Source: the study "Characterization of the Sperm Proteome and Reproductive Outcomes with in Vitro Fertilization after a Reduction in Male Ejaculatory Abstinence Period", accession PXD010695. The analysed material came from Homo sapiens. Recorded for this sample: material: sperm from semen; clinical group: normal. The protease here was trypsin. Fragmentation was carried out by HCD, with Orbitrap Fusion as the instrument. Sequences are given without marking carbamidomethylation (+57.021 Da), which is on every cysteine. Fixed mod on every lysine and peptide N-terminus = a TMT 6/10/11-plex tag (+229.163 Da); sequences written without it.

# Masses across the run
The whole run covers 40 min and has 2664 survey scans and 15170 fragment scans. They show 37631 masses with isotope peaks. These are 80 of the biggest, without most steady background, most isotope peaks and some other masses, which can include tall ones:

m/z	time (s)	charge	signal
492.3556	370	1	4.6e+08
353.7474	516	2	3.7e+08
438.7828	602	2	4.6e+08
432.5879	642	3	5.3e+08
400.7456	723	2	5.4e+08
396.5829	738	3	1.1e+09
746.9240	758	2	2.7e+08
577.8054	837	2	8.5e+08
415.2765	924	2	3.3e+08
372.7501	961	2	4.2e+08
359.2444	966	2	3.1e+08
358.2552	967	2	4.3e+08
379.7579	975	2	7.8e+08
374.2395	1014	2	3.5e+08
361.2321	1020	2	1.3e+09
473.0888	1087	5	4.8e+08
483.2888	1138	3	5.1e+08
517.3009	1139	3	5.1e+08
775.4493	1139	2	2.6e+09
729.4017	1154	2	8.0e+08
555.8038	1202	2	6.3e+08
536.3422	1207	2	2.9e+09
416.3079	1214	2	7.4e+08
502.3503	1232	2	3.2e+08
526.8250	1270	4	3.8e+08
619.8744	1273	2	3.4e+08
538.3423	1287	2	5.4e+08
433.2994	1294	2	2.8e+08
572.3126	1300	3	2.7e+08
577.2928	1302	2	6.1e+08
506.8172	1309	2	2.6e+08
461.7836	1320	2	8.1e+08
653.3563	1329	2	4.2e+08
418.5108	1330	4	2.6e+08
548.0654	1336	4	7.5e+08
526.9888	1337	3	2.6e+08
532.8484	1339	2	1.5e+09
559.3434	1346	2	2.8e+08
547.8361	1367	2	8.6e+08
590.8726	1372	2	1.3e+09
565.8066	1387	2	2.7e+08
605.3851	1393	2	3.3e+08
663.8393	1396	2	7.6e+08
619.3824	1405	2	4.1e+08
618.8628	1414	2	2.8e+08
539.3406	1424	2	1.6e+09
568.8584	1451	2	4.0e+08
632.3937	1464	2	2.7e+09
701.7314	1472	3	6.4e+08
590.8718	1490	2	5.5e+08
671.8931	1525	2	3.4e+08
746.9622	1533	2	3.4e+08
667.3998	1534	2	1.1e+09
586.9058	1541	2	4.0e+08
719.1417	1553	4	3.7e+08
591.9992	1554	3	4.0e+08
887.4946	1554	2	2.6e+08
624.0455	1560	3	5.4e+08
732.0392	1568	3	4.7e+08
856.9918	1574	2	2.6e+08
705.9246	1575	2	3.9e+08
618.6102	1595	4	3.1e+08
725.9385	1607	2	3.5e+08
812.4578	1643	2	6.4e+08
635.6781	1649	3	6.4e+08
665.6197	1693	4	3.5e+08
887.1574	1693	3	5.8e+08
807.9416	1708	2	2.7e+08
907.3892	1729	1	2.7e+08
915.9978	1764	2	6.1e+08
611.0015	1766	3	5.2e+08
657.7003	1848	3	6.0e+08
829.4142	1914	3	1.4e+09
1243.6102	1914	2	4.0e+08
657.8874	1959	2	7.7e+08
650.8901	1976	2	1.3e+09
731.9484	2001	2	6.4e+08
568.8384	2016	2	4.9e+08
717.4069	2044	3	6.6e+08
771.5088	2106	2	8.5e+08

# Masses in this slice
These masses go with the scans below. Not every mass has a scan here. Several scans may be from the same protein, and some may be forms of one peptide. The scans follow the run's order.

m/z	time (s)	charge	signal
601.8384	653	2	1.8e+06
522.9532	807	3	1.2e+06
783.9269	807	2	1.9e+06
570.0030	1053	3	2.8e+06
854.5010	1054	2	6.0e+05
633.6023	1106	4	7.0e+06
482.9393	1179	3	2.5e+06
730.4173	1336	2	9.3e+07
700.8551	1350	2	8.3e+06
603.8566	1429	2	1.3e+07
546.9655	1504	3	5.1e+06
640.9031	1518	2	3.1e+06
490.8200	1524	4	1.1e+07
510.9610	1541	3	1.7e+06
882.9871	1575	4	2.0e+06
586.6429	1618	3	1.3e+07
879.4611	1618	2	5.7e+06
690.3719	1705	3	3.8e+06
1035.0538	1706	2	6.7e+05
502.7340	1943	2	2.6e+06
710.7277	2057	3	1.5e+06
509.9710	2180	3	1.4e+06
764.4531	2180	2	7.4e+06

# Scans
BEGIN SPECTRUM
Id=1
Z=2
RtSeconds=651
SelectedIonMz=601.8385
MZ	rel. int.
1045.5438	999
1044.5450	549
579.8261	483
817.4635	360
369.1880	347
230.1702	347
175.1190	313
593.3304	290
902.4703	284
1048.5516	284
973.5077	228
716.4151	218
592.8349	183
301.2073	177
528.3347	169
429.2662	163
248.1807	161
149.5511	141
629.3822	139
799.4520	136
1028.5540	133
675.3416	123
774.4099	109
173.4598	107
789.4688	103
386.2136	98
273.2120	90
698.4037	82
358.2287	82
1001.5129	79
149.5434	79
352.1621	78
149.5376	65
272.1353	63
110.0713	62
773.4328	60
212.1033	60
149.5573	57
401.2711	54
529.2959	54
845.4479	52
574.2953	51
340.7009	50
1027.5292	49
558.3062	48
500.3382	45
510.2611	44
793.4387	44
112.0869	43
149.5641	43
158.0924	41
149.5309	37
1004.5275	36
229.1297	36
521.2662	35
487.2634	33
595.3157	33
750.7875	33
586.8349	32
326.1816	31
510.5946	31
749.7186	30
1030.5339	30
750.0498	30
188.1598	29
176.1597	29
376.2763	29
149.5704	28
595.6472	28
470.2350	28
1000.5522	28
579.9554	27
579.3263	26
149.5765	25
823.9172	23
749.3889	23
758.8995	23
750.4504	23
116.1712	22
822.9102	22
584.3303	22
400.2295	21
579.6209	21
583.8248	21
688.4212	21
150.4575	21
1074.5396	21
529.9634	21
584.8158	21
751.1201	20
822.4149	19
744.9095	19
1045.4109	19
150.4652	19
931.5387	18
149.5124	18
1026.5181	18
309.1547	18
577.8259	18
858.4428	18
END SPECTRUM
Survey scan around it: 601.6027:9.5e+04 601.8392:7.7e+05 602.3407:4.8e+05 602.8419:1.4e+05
Best candidate: AGAVTSTPNR
Conf.: 0.99
Could also be: n/a
Fragment assignments: 175.1190 y1; 386.2136 y3; 487.2634 y4; 574.2953 y5; 675.3416 y6; 774.4099 y7; 845.4479 y8; 902.4703 y9; 301.2073 b1; 358.2287 b2; 429.2662 b3; 528.3347 b4; 629.3822 b5; 716.4151 b6; 817.4635 b7; 1028.5540 b9; 158.0924 y1-NH3; 272.1353 y2-NH3; 369.1880 y3-NH3; 470.2350 y4-NH3; 698.4037 b6-H2O; 799.4520 b7-H2O; 273.2120 a1; 401.2711 a3; 500.3382 a4; 688.4212 a6; 789.4688 a7; 592.8349 parent-H2O++; 593.3304 parent-NH3++; 212.1033 internal PN; 112.0869 immonium R-NH3; 230.1702 cleaved tag

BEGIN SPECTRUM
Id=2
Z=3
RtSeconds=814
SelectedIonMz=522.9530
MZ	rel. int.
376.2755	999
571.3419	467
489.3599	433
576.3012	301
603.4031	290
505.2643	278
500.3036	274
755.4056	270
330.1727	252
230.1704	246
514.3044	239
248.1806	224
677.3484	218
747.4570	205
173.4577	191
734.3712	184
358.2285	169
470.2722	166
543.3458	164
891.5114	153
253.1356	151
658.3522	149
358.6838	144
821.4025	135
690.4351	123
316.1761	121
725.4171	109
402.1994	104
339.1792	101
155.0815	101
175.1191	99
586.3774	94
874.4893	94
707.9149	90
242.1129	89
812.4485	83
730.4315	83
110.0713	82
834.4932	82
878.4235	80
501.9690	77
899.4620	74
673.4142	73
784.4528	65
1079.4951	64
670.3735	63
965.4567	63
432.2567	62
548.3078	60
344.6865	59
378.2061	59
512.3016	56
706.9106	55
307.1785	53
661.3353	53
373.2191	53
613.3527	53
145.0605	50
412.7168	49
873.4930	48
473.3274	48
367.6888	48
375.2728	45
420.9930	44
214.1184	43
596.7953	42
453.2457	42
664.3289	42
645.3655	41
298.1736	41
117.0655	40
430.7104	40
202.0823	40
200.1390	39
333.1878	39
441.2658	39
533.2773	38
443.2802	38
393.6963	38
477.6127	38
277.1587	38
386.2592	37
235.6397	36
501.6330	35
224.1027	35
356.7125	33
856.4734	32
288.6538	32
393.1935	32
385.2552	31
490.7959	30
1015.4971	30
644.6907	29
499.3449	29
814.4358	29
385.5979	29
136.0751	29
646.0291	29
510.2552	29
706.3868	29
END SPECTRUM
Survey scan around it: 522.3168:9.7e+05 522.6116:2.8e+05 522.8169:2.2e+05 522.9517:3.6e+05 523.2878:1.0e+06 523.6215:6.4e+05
Best candidate: GGVGAPGSPSTPPTR
Conf.: 0.99
Could also be: n/a
Fragment assignments: 175.1191 y1; 373.2191 y3; 470.2722 y4; 235.6397 y4++; 658.3522 y6; 755.4056 y7; 378.2061 y7++; 899.4620 y9; 443.2802 b3; 500.3036 b4; 571.3419 b5; 725.4171 b7; 812.4485 b8; 453.2457 y4-NH3; 277.1587 y5-H2O++; 412.7168 y8-H2O++; 543.3458 a5; 784.4528 a8; 230.1704 cleaved tag

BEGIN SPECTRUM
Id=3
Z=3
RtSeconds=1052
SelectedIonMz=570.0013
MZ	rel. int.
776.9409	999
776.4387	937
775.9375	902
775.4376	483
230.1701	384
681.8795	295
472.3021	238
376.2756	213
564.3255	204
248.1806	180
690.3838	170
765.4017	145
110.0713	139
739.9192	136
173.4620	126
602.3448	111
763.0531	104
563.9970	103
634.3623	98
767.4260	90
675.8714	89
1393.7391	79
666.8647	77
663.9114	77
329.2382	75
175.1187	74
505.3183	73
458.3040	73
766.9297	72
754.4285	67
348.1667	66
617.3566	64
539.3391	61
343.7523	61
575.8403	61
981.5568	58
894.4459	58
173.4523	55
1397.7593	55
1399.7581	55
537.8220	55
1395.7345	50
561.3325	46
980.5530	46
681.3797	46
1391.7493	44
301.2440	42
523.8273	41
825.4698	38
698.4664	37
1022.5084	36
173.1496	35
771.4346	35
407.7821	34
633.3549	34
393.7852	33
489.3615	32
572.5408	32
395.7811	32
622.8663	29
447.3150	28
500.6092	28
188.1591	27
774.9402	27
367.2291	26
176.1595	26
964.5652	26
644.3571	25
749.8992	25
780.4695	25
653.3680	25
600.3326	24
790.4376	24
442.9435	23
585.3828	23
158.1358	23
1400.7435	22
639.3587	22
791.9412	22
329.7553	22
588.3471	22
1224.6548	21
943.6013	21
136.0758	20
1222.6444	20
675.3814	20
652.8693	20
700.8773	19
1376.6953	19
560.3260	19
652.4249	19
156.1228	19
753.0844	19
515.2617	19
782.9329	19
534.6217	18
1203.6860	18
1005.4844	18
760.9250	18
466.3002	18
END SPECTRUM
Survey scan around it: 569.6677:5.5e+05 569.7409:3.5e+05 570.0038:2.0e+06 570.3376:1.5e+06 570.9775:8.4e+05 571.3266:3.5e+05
Best candidate: VKQEMEEK
Conf.: 0.99
Could also be: n/a
Fragment assignments: 376.2756 y1; 505.3183 y2; 634.3623 y3; 765.4017 y4; 894.4459 y5; 1022.5084 y6; 690.3838 y7++; 329.2382 b1; 343.7523 b2++; 407.7821 b3++; 943.6013 b4; 472.3021 b4++; 537.8220 b5++; 1203.6860 b6; 602.3448 b6++; 666.8647 b7++; 1005.4844 y6-NH3; 681.3797 y7-H2O++; 301.2440 a1; 563.9970 parent-H2O+++; 564.3255 parent-NH3+++; 230.1701 cleaved tag

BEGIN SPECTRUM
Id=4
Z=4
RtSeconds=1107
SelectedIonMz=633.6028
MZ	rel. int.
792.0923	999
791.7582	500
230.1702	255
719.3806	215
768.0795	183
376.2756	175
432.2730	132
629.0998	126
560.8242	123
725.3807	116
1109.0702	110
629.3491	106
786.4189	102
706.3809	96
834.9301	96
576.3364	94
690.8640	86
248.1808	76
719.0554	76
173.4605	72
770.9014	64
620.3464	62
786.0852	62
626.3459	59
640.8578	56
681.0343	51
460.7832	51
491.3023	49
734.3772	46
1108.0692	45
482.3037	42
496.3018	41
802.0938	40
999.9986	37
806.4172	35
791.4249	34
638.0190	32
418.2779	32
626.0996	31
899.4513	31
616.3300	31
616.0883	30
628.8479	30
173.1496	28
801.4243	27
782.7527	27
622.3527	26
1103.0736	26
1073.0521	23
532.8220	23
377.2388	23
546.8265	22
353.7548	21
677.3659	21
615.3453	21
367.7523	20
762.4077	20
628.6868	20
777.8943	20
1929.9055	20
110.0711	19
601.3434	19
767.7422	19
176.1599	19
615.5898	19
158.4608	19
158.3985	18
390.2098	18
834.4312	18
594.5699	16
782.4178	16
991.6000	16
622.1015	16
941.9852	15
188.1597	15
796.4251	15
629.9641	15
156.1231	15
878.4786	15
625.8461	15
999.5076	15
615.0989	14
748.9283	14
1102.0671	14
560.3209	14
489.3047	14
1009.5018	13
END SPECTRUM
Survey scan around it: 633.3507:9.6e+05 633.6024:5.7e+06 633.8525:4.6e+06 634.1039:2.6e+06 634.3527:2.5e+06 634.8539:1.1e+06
Best candidate: FKEGAEMESSKEDK
Conf.: 0.99
Could also be: n/a
Fragment assignments: 376.2756 y1; 491.3023 y2; 620.3464 y3; 489.3047 y4++; 532.8220 y5++; 576.3364 y6++; 640.8578 y7++; 706.3809 y8++; 770.9014 y9++; 806.4172 y10++; 834.9301 y11++; 899.4513 y12++; 719.0554 y13+++; 377.2388 b1; 367.7523 b2++; 432.2730 b3++; 460.7832 b4++; 991.6000 b5; 496.3018 b5++; 560.8242 b6++; 626.3459 b7++; 690.8640 b8++; 734.3772 b9++; 777.8943 b10++; 638.0190 b11+++; 681.0343 b12+++; 719.3806 b13+++; 725.3807 b9-H2O++; 629.0998 parent-H2O++++; 629.3491 parent-NH3++++; 230.1702 cleaved tag

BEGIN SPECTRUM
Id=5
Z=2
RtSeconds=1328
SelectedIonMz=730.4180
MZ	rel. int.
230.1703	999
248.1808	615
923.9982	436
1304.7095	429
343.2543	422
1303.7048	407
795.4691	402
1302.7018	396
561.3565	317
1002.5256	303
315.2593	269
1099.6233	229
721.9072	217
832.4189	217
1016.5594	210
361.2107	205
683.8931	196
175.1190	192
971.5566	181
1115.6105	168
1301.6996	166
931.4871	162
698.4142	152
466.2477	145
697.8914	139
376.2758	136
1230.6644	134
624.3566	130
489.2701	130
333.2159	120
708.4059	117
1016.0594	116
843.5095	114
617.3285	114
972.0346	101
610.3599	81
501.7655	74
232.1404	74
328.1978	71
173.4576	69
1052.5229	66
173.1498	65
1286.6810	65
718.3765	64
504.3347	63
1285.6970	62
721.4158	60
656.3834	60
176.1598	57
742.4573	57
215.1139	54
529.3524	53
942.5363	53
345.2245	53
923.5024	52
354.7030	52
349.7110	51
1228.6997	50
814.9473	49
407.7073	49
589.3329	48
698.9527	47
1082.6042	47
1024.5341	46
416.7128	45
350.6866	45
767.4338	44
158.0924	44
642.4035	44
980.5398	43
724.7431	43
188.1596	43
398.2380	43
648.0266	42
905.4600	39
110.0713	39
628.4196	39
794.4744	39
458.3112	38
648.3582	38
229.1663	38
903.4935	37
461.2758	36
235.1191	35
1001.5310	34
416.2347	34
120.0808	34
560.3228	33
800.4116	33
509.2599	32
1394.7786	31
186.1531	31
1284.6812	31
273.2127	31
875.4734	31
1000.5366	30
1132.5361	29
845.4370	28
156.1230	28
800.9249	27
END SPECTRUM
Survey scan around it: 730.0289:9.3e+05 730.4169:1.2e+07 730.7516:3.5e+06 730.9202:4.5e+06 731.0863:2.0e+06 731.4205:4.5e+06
Best candidate: MQQTNVALLGR
Conf.: 0.99
Could also be: n/a
Fragment assignments: 175.1190 y1; 232.1404 y2; 345.2245 y3; 458.3112 y4; 628.4196 y6; 742.4573 y7; 843.5095 y8; 971.5566 y9; 1099.6233 y10; 361.2107 b1; 489.2701 b2; 617.3285 b3; 718.3765 b4; 832.4189 b5; 931.4871 b6; 1002.5256 b7; 1115.6105 b8; 1228.6997 b9; 158.0924 y1-NH3; 215.1139 y2-NH3; 328.1978 y3-NH3; 1082.6042 y10-NH3; 333.2159 a1; 461.2758 a2; 589.3329 a3; 903.4935 a6; 721.4158 parent-H2O++; 721.9072 parent-NH3++; 398.2380 internal NVAL; 230.1703 cleaved tag

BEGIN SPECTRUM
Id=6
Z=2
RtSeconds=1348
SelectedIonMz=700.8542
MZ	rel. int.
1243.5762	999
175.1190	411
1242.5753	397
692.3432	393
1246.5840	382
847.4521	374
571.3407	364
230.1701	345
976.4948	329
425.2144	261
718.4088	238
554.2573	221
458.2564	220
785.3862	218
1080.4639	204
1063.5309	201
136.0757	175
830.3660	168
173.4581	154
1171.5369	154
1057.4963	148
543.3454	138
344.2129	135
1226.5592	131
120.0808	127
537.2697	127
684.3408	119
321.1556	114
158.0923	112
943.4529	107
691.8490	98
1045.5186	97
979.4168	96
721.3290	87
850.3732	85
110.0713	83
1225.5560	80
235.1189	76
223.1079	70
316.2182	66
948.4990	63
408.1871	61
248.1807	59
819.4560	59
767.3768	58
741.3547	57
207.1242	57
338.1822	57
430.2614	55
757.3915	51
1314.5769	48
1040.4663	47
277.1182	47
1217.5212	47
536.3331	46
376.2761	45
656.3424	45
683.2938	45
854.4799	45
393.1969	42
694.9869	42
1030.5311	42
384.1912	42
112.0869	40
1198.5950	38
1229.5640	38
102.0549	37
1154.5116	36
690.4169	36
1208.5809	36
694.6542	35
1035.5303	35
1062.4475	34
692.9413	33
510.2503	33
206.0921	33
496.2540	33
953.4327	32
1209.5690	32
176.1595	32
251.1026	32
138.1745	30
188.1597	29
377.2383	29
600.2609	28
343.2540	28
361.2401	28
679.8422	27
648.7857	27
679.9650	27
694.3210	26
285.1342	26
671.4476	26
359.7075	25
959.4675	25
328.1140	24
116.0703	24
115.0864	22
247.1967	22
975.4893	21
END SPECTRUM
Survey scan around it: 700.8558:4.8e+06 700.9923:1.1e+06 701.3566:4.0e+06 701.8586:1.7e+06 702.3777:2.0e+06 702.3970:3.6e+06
Best candidate: NNIFEESYR
Conf.: 0.99
Could also be: n/a
Fragment assignments: 175.1190 y1; 338.1822 y2; 425.2144 y3; 554.2573 y4; 683.2938 y5; 830.3660 y6; 943.4529 y7; 1057.4963 y8; 344.2129 b1; 458.2564 b2; 571.3407 b3; 718.4088 b4; 847.4521 b5; 976.4948 b6; 1063.5309 b7; 158.0923 y1-NH3; 321.1556 y2-NH3; 408.1871 y3-NH3; 1040.4663 y8-NH3; 959.4675 b6-NH3; 1045.5186 b7-H2O; 1208.5809 b8-H2O; 1209.5690 b8-NH3; 316.2182 a1; 430.2614 a2; 543.3454 a3; 690.4169 a4; 819.4560 a5; 948.4990 a6; 1035.5303 a7; 691.8490 parent-H2O++; 692.3432 parent-NH3++; 223.1079 internal SY-CO; 251.1026 internal SY; 277.1182 internal FE; 102.0549 immonium E; 112.0869 immonium R-NH3; 120.0808 immonium F; 136.0757 immonium Y; 230.1701 cleaved tag
Likely also present: FCFTPHTEEGCLSER, 3+, precursor 700.32. Ions: 537.2697 b2; 684.3408 b3; 721.3290 y6; 785.3862 b4; 850.3732 y7; 979.4168 y8; 1080.4639 y9; 1217.5212 y10; 1314.5769 y11

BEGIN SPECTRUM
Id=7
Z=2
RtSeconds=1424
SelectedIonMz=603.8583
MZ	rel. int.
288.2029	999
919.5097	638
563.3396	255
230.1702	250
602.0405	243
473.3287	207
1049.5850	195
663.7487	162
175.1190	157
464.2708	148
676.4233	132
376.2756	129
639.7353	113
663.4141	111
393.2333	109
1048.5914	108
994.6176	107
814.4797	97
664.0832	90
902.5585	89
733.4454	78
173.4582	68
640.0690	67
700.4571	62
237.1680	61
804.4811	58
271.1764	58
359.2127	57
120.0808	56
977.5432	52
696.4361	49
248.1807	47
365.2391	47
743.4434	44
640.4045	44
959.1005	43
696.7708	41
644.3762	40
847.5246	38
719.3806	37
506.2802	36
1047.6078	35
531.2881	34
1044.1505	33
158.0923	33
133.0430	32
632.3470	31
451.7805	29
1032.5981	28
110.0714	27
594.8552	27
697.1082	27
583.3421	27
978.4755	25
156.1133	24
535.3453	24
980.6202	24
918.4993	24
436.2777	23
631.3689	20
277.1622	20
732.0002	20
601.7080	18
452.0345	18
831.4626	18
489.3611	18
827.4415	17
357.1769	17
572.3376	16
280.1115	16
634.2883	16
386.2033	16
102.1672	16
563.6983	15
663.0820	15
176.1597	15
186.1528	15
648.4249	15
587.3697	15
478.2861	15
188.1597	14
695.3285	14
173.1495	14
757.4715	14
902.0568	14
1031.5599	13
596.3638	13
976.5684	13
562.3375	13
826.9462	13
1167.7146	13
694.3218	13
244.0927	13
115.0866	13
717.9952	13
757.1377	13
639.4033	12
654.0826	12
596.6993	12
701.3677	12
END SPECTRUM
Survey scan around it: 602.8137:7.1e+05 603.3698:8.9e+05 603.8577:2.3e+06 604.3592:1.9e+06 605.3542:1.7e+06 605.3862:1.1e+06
Best candidate: YAVIGADLR
Conf.: 0.99
Could also be: n/a
Fragment assignments: 175.1190 y1; 288.2029 y2; 531.2881 y5; 644.3762 y6; 743.4434 y7; 814.4797 y8; 393.2333 b1; 464.2708 b2; 563.3396 b3; 676.4233 b4; 733.4454 b5; 804.4811 b6; 919.5097 b7; 1032.5981 b8; 158.0923 y1-NH3; 271.1764 y2-NH3; 386.2033 y3-NH3; 365.2391 a1; 436.2777 a2; 535.3453 a3; 648.4249 a4; 594.8552 parent-H2O++; 244.0927 internal GAD; 357.1769 internal IGAD; 230.1702 cleaved tag

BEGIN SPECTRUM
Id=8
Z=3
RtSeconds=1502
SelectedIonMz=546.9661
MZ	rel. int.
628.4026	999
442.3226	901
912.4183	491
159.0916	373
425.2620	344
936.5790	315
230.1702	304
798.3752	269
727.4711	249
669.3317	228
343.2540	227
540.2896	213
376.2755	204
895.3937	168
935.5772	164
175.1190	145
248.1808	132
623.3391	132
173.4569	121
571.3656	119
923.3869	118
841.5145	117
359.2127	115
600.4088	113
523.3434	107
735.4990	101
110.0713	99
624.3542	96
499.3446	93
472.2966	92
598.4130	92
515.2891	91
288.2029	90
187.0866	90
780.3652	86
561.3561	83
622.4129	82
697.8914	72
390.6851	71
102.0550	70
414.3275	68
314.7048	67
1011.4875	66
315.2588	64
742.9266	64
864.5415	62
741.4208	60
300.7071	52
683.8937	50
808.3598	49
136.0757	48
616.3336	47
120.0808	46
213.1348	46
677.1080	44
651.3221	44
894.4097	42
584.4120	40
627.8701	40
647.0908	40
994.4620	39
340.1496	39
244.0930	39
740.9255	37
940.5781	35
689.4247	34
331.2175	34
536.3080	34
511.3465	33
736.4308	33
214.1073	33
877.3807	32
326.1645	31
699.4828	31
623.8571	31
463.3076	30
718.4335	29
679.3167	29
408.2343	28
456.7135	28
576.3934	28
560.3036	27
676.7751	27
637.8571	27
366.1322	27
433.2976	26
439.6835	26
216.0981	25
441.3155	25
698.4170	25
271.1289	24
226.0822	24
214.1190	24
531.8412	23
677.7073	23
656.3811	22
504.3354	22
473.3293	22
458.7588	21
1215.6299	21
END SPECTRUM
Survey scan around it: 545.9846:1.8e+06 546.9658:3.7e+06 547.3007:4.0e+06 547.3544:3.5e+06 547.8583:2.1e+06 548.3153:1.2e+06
Best candidate: no reliable match

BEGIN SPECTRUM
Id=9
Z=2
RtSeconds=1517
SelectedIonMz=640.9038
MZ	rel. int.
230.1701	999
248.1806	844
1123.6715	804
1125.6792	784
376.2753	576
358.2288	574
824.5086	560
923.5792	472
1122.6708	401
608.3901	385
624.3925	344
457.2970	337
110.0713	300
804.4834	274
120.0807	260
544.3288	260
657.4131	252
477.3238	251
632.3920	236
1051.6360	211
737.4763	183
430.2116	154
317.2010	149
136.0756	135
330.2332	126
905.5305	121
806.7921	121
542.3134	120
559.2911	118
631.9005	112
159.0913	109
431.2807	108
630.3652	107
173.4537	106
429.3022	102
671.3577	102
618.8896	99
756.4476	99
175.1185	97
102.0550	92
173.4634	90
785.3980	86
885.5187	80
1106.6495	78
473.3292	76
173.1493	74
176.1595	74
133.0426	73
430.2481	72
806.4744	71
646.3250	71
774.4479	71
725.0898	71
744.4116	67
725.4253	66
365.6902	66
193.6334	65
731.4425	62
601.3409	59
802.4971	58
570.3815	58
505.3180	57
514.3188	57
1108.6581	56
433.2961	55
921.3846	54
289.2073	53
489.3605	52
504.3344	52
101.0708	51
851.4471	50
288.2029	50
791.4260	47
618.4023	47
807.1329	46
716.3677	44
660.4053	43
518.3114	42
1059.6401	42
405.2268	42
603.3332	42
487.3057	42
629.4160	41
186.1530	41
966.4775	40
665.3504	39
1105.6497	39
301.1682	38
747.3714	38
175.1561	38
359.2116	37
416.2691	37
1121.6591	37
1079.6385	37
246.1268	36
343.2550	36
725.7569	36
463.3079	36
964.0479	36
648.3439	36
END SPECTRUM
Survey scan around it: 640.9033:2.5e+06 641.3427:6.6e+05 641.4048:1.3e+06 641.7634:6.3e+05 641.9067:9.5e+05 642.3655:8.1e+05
Best candidate: QVSLFTK
Conf.: 0.99
Could also be: n/a
Fragment assignments: 376.2753 y1; 477.3238 y2; 624.3925 y3; 737.4763 y4; 824.5086 y5; 923.5792 y6; 358.2288 b1; 457.2970 b2; 544.3288 b3; 657.4131 b4; 804.4834 b5; 905.5305 b6; 330.2332 a1; 429.3022 a2; 629.4160 a4; 631.9005 parent-H2O++; 632.3920 parent-NH3++; 101.0708 immonium Q; 120.0807 immonium F; 230.1701 cleaved tag

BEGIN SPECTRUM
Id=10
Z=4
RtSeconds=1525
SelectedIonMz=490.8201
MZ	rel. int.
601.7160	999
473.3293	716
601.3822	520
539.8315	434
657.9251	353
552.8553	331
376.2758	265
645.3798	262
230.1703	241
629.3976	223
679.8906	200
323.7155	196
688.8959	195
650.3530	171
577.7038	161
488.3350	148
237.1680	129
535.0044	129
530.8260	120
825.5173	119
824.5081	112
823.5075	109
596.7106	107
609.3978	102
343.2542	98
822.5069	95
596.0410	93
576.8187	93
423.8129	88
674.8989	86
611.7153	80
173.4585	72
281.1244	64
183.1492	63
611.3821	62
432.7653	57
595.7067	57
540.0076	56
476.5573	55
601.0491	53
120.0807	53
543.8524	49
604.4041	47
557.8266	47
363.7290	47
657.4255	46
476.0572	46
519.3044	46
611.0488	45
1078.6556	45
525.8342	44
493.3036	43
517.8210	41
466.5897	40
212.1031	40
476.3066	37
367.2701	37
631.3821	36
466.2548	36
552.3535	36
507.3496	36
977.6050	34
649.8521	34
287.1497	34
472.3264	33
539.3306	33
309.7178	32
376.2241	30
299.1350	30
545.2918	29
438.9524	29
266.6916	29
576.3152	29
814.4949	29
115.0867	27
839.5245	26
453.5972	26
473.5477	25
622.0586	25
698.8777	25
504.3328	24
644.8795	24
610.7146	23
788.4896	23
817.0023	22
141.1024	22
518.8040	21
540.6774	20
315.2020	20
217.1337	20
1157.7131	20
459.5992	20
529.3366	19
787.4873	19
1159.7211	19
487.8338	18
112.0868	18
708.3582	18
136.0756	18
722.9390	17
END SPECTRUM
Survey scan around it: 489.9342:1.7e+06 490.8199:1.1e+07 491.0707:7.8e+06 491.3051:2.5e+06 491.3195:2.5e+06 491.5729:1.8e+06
Best candidate: LFRPIEELKK
Conf.: 0.99
Could also be: n/a
Fragment assignments: 376.2758 y1; 367.2701 y2++; 423.8129 y3++; 488.3350 y4++; 552.8553 y5++; 609.3978 y6++; 657.9251 y7++; 438.9524 y7+++; 540.0076 y9+++; 343.2542 b1; 323.7155 b3++; 493.3036 b6++; 557.8266 b7++; 543.8524 y5-H2O++; 629.3976 b3-NH3; 315.2020 b3-NH3++; 363.7290 b4-NH3++; 112.0868 immonium R-NH3; 120.0807 immonium F; 230.1703 cleaved tag

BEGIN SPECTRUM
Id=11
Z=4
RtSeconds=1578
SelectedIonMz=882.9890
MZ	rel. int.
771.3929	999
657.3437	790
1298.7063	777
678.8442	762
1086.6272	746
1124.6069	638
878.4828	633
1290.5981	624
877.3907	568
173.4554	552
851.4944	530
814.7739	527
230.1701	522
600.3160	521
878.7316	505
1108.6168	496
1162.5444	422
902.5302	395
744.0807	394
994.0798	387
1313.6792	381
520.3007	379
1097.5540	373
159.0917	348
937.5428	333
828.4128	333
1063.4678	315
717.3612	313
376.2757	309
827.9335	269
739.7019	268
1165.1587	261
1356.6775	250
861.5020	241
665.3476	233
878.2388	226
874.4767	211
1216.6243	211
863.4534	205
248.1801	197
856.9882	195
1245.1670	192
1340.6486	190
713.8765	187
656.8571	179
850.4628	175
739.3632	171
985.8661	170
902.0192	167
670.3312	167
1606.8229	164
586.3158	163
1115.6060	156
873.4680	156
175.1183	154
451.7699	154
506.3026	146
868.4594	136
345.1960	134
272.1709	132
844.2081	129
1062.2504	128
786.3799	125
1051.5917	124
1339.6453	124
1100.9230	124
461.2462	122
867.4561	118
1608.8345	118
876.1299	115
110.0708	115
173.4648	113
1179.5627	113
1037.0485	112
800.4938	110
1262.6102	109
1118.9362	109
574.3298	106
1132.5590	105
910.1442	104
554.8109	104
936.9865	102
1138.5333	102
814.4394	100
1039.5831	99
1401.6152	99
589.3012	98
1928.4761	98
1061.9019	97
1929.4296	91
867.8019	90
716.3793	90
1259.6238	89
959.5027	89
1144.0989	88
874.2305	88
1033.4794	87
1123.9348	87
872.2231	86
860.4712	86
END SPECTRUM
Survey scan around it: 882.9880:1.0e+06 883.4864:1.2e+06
Best candidate: DKAEHCINDIAFKPDGTQLILAAGSR selected as M+1
Conf.: 0.99
Could also be: n/a
Fragment assignments: 175.1183 y1; 461.2462 y5; 574.3298 y6; 800.4938 y8; 1086.6272 y11; 1298.7063 y13; 902.0192 y15++; 937.5428 y16++; 994.0798 y17++; 1051.5917 y18++; 1108.6168 y19++; 1165.1587 y20++; 1245.1670 y21++; 876.1299 y22+++; 1061.9019 y25+++; 345.1960 b1; 902.5302 b4; 451.7699 b4++; 1039.5831 b5; 520.3007 b5++; 600.3160 b6++; 656.8571 b7++; 713.8765 b8++; 771.3929 b9++; 827.9335 b10++; 863.4534 b11++; 936.9865 b12++; 1115.6060 b13++; 744.0807 b13+++; 814.7739 b15+++; 867.4561 b17+++; 910.1442 b18+++; 506.3026 y10-H2O++; 878.2388 parent-H2O++++; 878.4828 parent-NH3++++; 110.0708 immonium H; 230.1701 cleaved tag; 878.7316 parent-NH3++++ iso1

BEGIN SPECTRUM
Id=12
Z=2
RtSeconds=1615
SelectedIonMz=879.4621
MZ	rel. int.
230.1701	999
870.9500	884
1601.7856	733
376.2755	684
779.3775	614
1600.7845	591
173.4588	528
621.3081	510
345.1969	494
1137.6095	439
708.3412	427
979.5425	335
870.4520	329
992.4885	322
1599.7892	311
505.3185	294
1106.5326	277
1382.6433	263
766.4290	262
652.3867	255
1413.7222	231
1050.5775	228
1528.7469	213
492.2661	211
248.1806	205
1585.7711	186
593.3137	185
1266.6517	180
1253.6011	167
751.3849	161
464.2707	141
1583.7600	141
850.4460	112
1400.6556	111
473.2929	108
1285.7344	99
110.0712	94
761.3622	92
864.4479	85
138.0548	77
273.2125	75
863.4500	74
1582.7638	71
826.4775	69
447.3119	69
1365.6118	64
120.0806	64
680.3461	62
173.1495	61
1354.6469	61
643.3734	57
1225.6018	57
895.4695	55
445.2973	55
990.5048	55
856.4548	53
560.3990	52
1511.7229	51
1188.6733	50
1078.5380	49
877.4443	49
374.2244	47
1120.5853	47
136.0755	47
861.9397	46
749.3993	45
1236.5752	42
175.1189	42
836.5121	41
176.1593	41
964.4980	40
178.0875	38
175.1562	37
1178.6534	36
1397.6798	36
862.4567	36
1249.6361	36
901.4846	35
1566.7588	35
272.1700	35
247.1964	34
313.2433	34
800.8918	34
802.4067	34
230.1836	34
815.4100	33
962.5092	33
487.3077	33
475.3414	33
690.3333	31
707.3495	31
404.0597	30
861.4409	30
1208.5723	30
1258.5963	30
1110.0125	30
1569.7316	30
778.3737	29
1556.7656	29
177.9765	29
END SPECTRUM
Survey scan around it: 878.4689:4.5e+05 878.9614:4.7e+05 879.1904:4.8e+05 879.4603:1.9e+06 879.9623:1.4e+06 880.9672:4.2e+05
Best candidate: DFESAVNNFEK
Conf.: 0.99
Could also be: n/a
Fragment assignments: 376.2755 y1; 505.3185 y2; 652.3867 y3; 766.4290 y4; 979.5425 y6; 1050.5775 y7; 1137.6095 y8; 1266.6517 y9; 1413.7222 y10; 345.1969 b1; 492.2661 b2; 621.3081 b3; 708.3412 b4; 779.3775 b5; 992.4885 b7; 1106.5326 b8; 1253.6011 b9; 1382.6433 b10; 487.3077 y2-H2O; 749.3993 y4-NH3; 862.4567 y5-H2O; 863.4500 y5-NH3; 962.5092 y6-NH3; 1120.5853 y8-NH3; 1249.6361 y9-NH3; 690.3333 b4-H2O; 761.3622 b5-H2O; 1236.5752 b9-NH3; 1365.6118 b10-NH3; 464.2707 a2; 593.3137 a3; 680.3461 a4; 751.3849 a5; 964.4980 a7; 1078.5380 a8; 1225.6018 a9; 1354.6469 a10; 870.4520 parent-H2O++; 870.9500 parent-NH3++; 120.0806 immonium F; 230.1701 cleaved tag

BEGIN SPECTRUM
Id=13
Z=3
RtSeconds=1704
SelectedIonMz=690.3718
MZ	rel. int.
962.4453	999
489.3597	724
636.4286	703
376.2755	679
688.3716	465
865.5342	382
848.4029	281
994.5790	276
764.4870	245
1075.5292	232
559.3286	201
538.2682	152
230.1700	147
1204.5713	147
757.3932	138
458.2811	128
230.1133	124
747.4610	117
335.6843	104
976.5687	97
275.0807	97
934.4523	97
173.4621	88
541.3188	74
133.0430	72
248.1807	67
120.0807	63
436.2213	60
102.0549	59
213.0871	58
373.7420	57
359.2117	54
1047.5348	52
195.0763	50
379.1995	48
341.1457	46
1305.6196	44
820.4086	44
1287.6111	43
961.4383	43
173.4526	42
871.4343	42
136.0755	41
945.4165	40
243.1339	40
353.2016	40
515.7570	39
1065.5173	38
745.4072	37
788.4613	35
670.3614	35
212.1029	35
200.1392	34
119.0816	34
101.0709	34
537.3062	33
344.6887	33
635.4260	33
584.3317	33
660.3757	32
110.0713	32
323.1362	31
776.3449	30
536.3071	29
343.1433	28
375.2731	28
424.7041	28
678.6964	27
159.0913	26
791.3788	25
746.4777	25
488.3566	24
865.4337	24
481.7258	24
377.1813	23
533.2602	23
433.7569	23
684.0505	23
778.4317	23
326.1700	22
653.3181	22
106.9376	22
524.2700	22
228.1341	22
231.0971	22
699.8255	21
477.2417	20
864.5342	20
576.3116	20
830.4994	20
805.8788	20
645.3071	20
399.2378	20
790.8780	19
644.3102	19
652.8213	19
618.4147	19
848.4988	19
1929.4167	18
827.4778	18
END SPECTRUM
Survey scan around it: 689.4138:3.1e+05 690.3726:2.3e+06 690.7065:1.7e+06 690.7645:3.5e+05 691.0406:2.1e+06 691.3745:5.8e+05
Best candidate: EVTECNIETQFLK
Conf.: 0.99
Could also be: n/a
Fragment assignments: 376.2755 y1; 489.3597 y2; 636.4286 y3; 764.4870 y4; 865.5342 y5; 994.5790 y6; 359.2117 b1; 458.2811 b2; 559.3286 b3; 688.3716 b4; 848.4029 b5; 962.4453 b6; 1075.5292 b7; 1204.5713 b8; 1305.6196 b9; 618.4147 y3-H2O; 746.4777 y4-H2O; 747.4610 y4-NH3; 976.5687 y6-H2O; 541.3188 b3-H2O; 670.3614 b4-H2O; 945.4165 b6-NH3; 1287.6111 b9-H2O; 660.3757 a4; 820.4086 a5; 934.4523 a6; 1047.5348 a7; 200.1392 internal NI-CO; 212.1029 internal TQ-H2O; 213.0871 internal TE-H2O; 228.1341 internal NI; 230.1133 internal TQ; 231.0971 internal TE; 243.1339 internal IE; 275.0807 internal CN; 377.1813 internal TQF; 101.0709 immonium Q; 102.0549 immonium E; 120.0807 immonium F; 133.0430 immonium C(cam); 230.1700 cleaved tag

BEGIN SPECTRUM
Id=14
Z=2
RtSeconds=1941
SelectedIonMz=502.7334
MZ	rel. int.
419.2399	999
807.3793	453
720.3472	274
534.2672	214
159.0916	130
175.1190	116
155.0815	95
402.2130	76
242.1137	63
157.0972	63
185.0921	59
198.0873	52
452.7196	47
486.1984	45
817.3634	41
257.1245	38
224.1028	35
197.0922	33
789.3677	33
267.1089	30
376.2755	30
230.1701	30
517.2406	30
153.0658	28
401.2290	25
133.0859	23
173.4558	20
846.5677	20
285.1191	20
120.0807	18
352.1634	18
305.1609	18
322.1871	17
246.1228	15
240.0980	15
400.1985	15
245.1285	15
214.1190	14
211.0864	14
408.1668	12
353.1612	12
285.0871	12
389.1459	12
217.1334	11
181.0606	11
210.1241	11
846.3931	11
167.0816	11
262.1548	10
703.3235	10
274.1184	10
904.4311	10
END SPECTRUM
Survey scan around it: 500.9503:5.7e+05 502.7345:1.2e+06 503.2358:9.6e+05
Best candidate: not identified

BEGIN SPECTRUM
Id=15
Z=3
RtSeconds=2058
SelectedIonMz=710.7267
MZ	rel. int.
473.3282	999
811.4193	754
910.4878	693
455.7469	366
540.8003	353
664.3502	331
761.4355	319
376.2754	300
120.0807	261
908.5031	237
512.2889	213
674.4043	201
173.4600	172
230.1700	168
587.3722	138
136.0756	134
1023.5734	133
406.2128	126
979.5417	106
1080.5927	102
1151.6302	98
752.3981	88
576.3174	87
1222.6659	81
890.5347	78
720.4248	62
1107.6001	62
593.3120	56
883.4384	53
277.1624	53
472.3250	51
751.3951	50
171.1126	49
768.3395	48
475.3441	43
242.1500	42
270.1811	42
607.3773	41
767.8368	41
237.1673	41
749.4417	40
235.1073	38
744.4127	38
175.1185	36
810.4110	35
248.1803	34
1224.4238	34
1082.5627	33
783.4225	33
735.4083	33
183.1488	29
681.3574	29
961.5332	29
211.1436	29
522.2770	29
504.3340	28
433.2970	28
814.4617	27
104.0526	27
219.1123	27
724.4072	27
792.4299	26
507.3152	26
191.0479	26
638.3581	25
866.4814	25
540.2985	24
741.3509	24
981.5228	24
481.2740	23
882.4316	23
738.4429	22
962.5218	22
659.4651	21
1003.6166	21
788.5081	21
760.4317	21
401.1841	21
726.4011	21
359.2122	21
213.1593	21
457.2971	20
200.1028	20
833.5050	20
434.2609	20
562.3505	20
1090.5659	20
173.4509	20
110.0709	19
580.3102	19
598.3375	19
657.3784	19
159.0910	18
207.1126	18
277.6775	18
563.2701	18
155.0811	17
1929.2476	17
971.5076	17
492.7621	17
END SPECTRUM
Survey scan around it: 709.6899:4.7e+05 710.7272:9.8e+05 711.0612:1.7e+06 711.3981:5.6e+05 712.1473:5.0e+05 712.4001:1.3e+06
Best candidate: EYAAFVLGAAFSSNPK
Conf.: 0.99
Could also be: n/a
Fragment assignments: 376.2754 y1; 473.3282 y2; 237.1673 y2++; 587.3722 y3; 674.4043 y4; 761.4355 y5; 908.5031 y6; 979.5417 y7; 1107.6001 y9; 359.2122 b1; 522.2770 b2; 593.3120 b3; 664.3502 b4; 811.4193 b5; 910.4878 b6; 1023.5734 b7; 1080.5927 b8; 1151.6302 b9; 1222.6659 b10; 657.3784 y4-NH3; 744.4127 y5-NH3; 961.5332 y7-H2O; 962.5218 y7-NH3; 481.2740 y7-H2O++; 1090.5659 y9-NH3; 760.4317 y13-H2O++; 783.4225 a5; 171.1126 internal LG; 200.1028 internal GAA; 207.1126 internal YA-CO; 213.1593 internal VL; 219.1123 internal AF; 235.1073 internal YA; 242.1500 internal LGA; 270.1811 internal VLG; 120.0807 immonium F; 136.0756 immonium Y; 230.1700 cleaved tag
Likely also present: GFPGYMYTDLATIYER, 3+, precursor 709.36. Ions: 175.1185 y1; 434.2609 b2; 580.3102 y4; 681.3574 y5; 751.3951 b5; 752.3981 y6

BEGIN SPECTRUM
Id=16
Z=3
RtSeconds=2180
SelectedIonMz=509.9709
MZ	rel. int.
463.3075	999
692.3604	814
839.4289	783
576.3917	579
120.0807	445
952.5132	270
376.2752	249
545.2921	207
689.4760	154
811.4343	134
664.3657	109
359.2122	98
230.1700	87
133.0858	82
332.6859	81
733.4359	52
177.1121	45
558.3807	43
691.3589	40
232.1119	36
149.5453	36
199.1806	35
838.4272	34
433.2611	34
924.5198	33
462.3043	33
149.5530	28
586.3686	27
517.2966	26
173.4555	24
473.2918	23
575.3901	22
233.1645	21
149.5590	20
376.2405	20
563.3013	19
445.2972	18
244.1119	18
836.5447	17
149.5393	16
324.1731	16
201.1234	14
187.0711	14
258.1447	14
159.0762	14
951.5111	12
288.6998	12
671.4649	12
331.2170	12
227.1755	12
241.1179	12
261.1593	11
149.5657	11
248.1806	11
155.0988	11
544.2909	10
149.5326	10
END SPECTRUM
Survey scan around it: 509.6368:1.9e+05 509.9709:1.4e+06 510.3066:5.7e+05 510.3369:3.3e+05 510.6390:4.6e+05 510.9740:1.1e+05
Best candidate: EWFFLLSK
Conf.: 0.95
Could also be: n/a
Fragment assignments: 376.2752 y1; 463.3075 y2; 576.3917 y3; 288.6998 y3++; 689.4760 y4; 836.5447 y5; 359.2122 b1; 545.2921 b2; 692.3604 b3; 839.4289 b4; 952.5132 b5; 445.2972 y2-H2O; 558.3807 y3-H2O; 671.4649 y4-H2O; 331.2170 a1; 517.2966 a2; 664.3657 a3; 811.4343 a4; 924.5198 a5; 199.1806 internal LL-CO; 201.1234 internal LS; 227.1755 internal LL; 233.1645 internal FL-CO; 261.1593 internal FL; 120.0807 immonium F; 230.1700 cleaved tag

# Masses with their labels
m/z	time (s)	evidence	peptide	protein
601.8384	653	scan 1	AGAVTSTPNR	PPM1H
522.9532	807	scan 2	GGVGAPGSPSTPPTR	PPM1H
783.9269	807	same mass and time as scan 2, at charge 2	GGVGAPGSPSTPPTR	PPM1H
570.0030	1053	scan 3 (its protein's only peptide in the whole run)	VKQEMEEK	IFT57 (rests on one peptide)
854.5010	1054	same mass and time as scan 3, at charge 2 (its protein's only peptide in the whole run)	VKQEMEEK	IFT57 (rests on one peptide)
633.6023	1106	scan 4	FKEGAEMESSKEDK	SIL1
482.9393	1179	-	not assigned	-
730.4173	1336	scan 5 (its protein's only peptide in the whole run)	MQQTNVALLGR	SAXO4 (rests on one peptide)
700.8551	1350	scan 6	NNIFEESYR	NEDD4L
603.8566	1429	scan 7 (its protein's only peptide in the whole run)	YAVIGADLR	LCMT1 (rests on one peptide)
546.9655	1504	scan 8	not assigned	-
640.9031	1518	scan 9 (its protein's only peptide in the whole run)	QVSLFTK	IFT122 (rests on one peptide)
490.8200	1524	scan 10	LFRPIEELKK	SIL1
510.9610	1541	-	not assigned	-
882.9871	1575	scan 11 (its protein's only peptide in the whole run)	DKAEHCINDIAFKPDGTQLILAAGSR selected as M+1	IFT122 (rests on one peptide)
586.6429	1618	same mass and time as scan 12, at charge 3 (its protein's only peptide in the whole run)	DFESAVNNFEK	ODAD4 (rests on one peptide)
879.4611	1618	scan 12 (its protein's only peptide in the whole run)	DFESAVNNFEK	ODAD4 (rests on one peptide)
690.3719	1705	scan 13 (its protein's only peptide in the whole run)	EVTECNIETQFLK	SLC6A16 (rests on one peptide)
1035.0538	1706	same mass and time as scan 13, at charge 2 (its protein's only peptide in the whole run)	EVTECNIETQFLK	SLC6A16 (rests on one peptide)
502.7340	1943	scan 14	not assigned	-
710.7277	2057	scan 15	EYAAFVLGAAFSSNPK	SIL1
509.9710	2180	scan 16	EWFFLLSK	NEDD4L (or a close relative)
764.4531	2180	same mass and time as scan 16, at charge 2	EWFFLLSK	NEDD4L (or a close relative)

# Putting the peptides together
- Scans 1 and 2: 2 peptides of Protein phosphatase 1H (PPM1H, Q9ULR3). These scans cover residues 107-116 and 214-228 of its 514 residues.
- Scans 4, 10 and 15: 3 peptides of Nucleotide exchange factor SIL1 (SIL1, Q9H173). These scans cover residues 138-151, 160-169 and 244-259 of its 461 residues.
- Scans 6 and 16: 2 peptides of E3 ubiquitin-protein ligase NEDD4-like (NEDD4L, Q96PU5). These scans cover residues 625-633 and 666-673 of its 975 residues. 1 of the peptides could also come from a close relative.
- Scans 9 and 11: 2 peptides of Intraflagellar transport protein 122 homolog (IFT122, Q9HBG6). These scans cover residues 9-34 and 303-309 of its 1241 residues.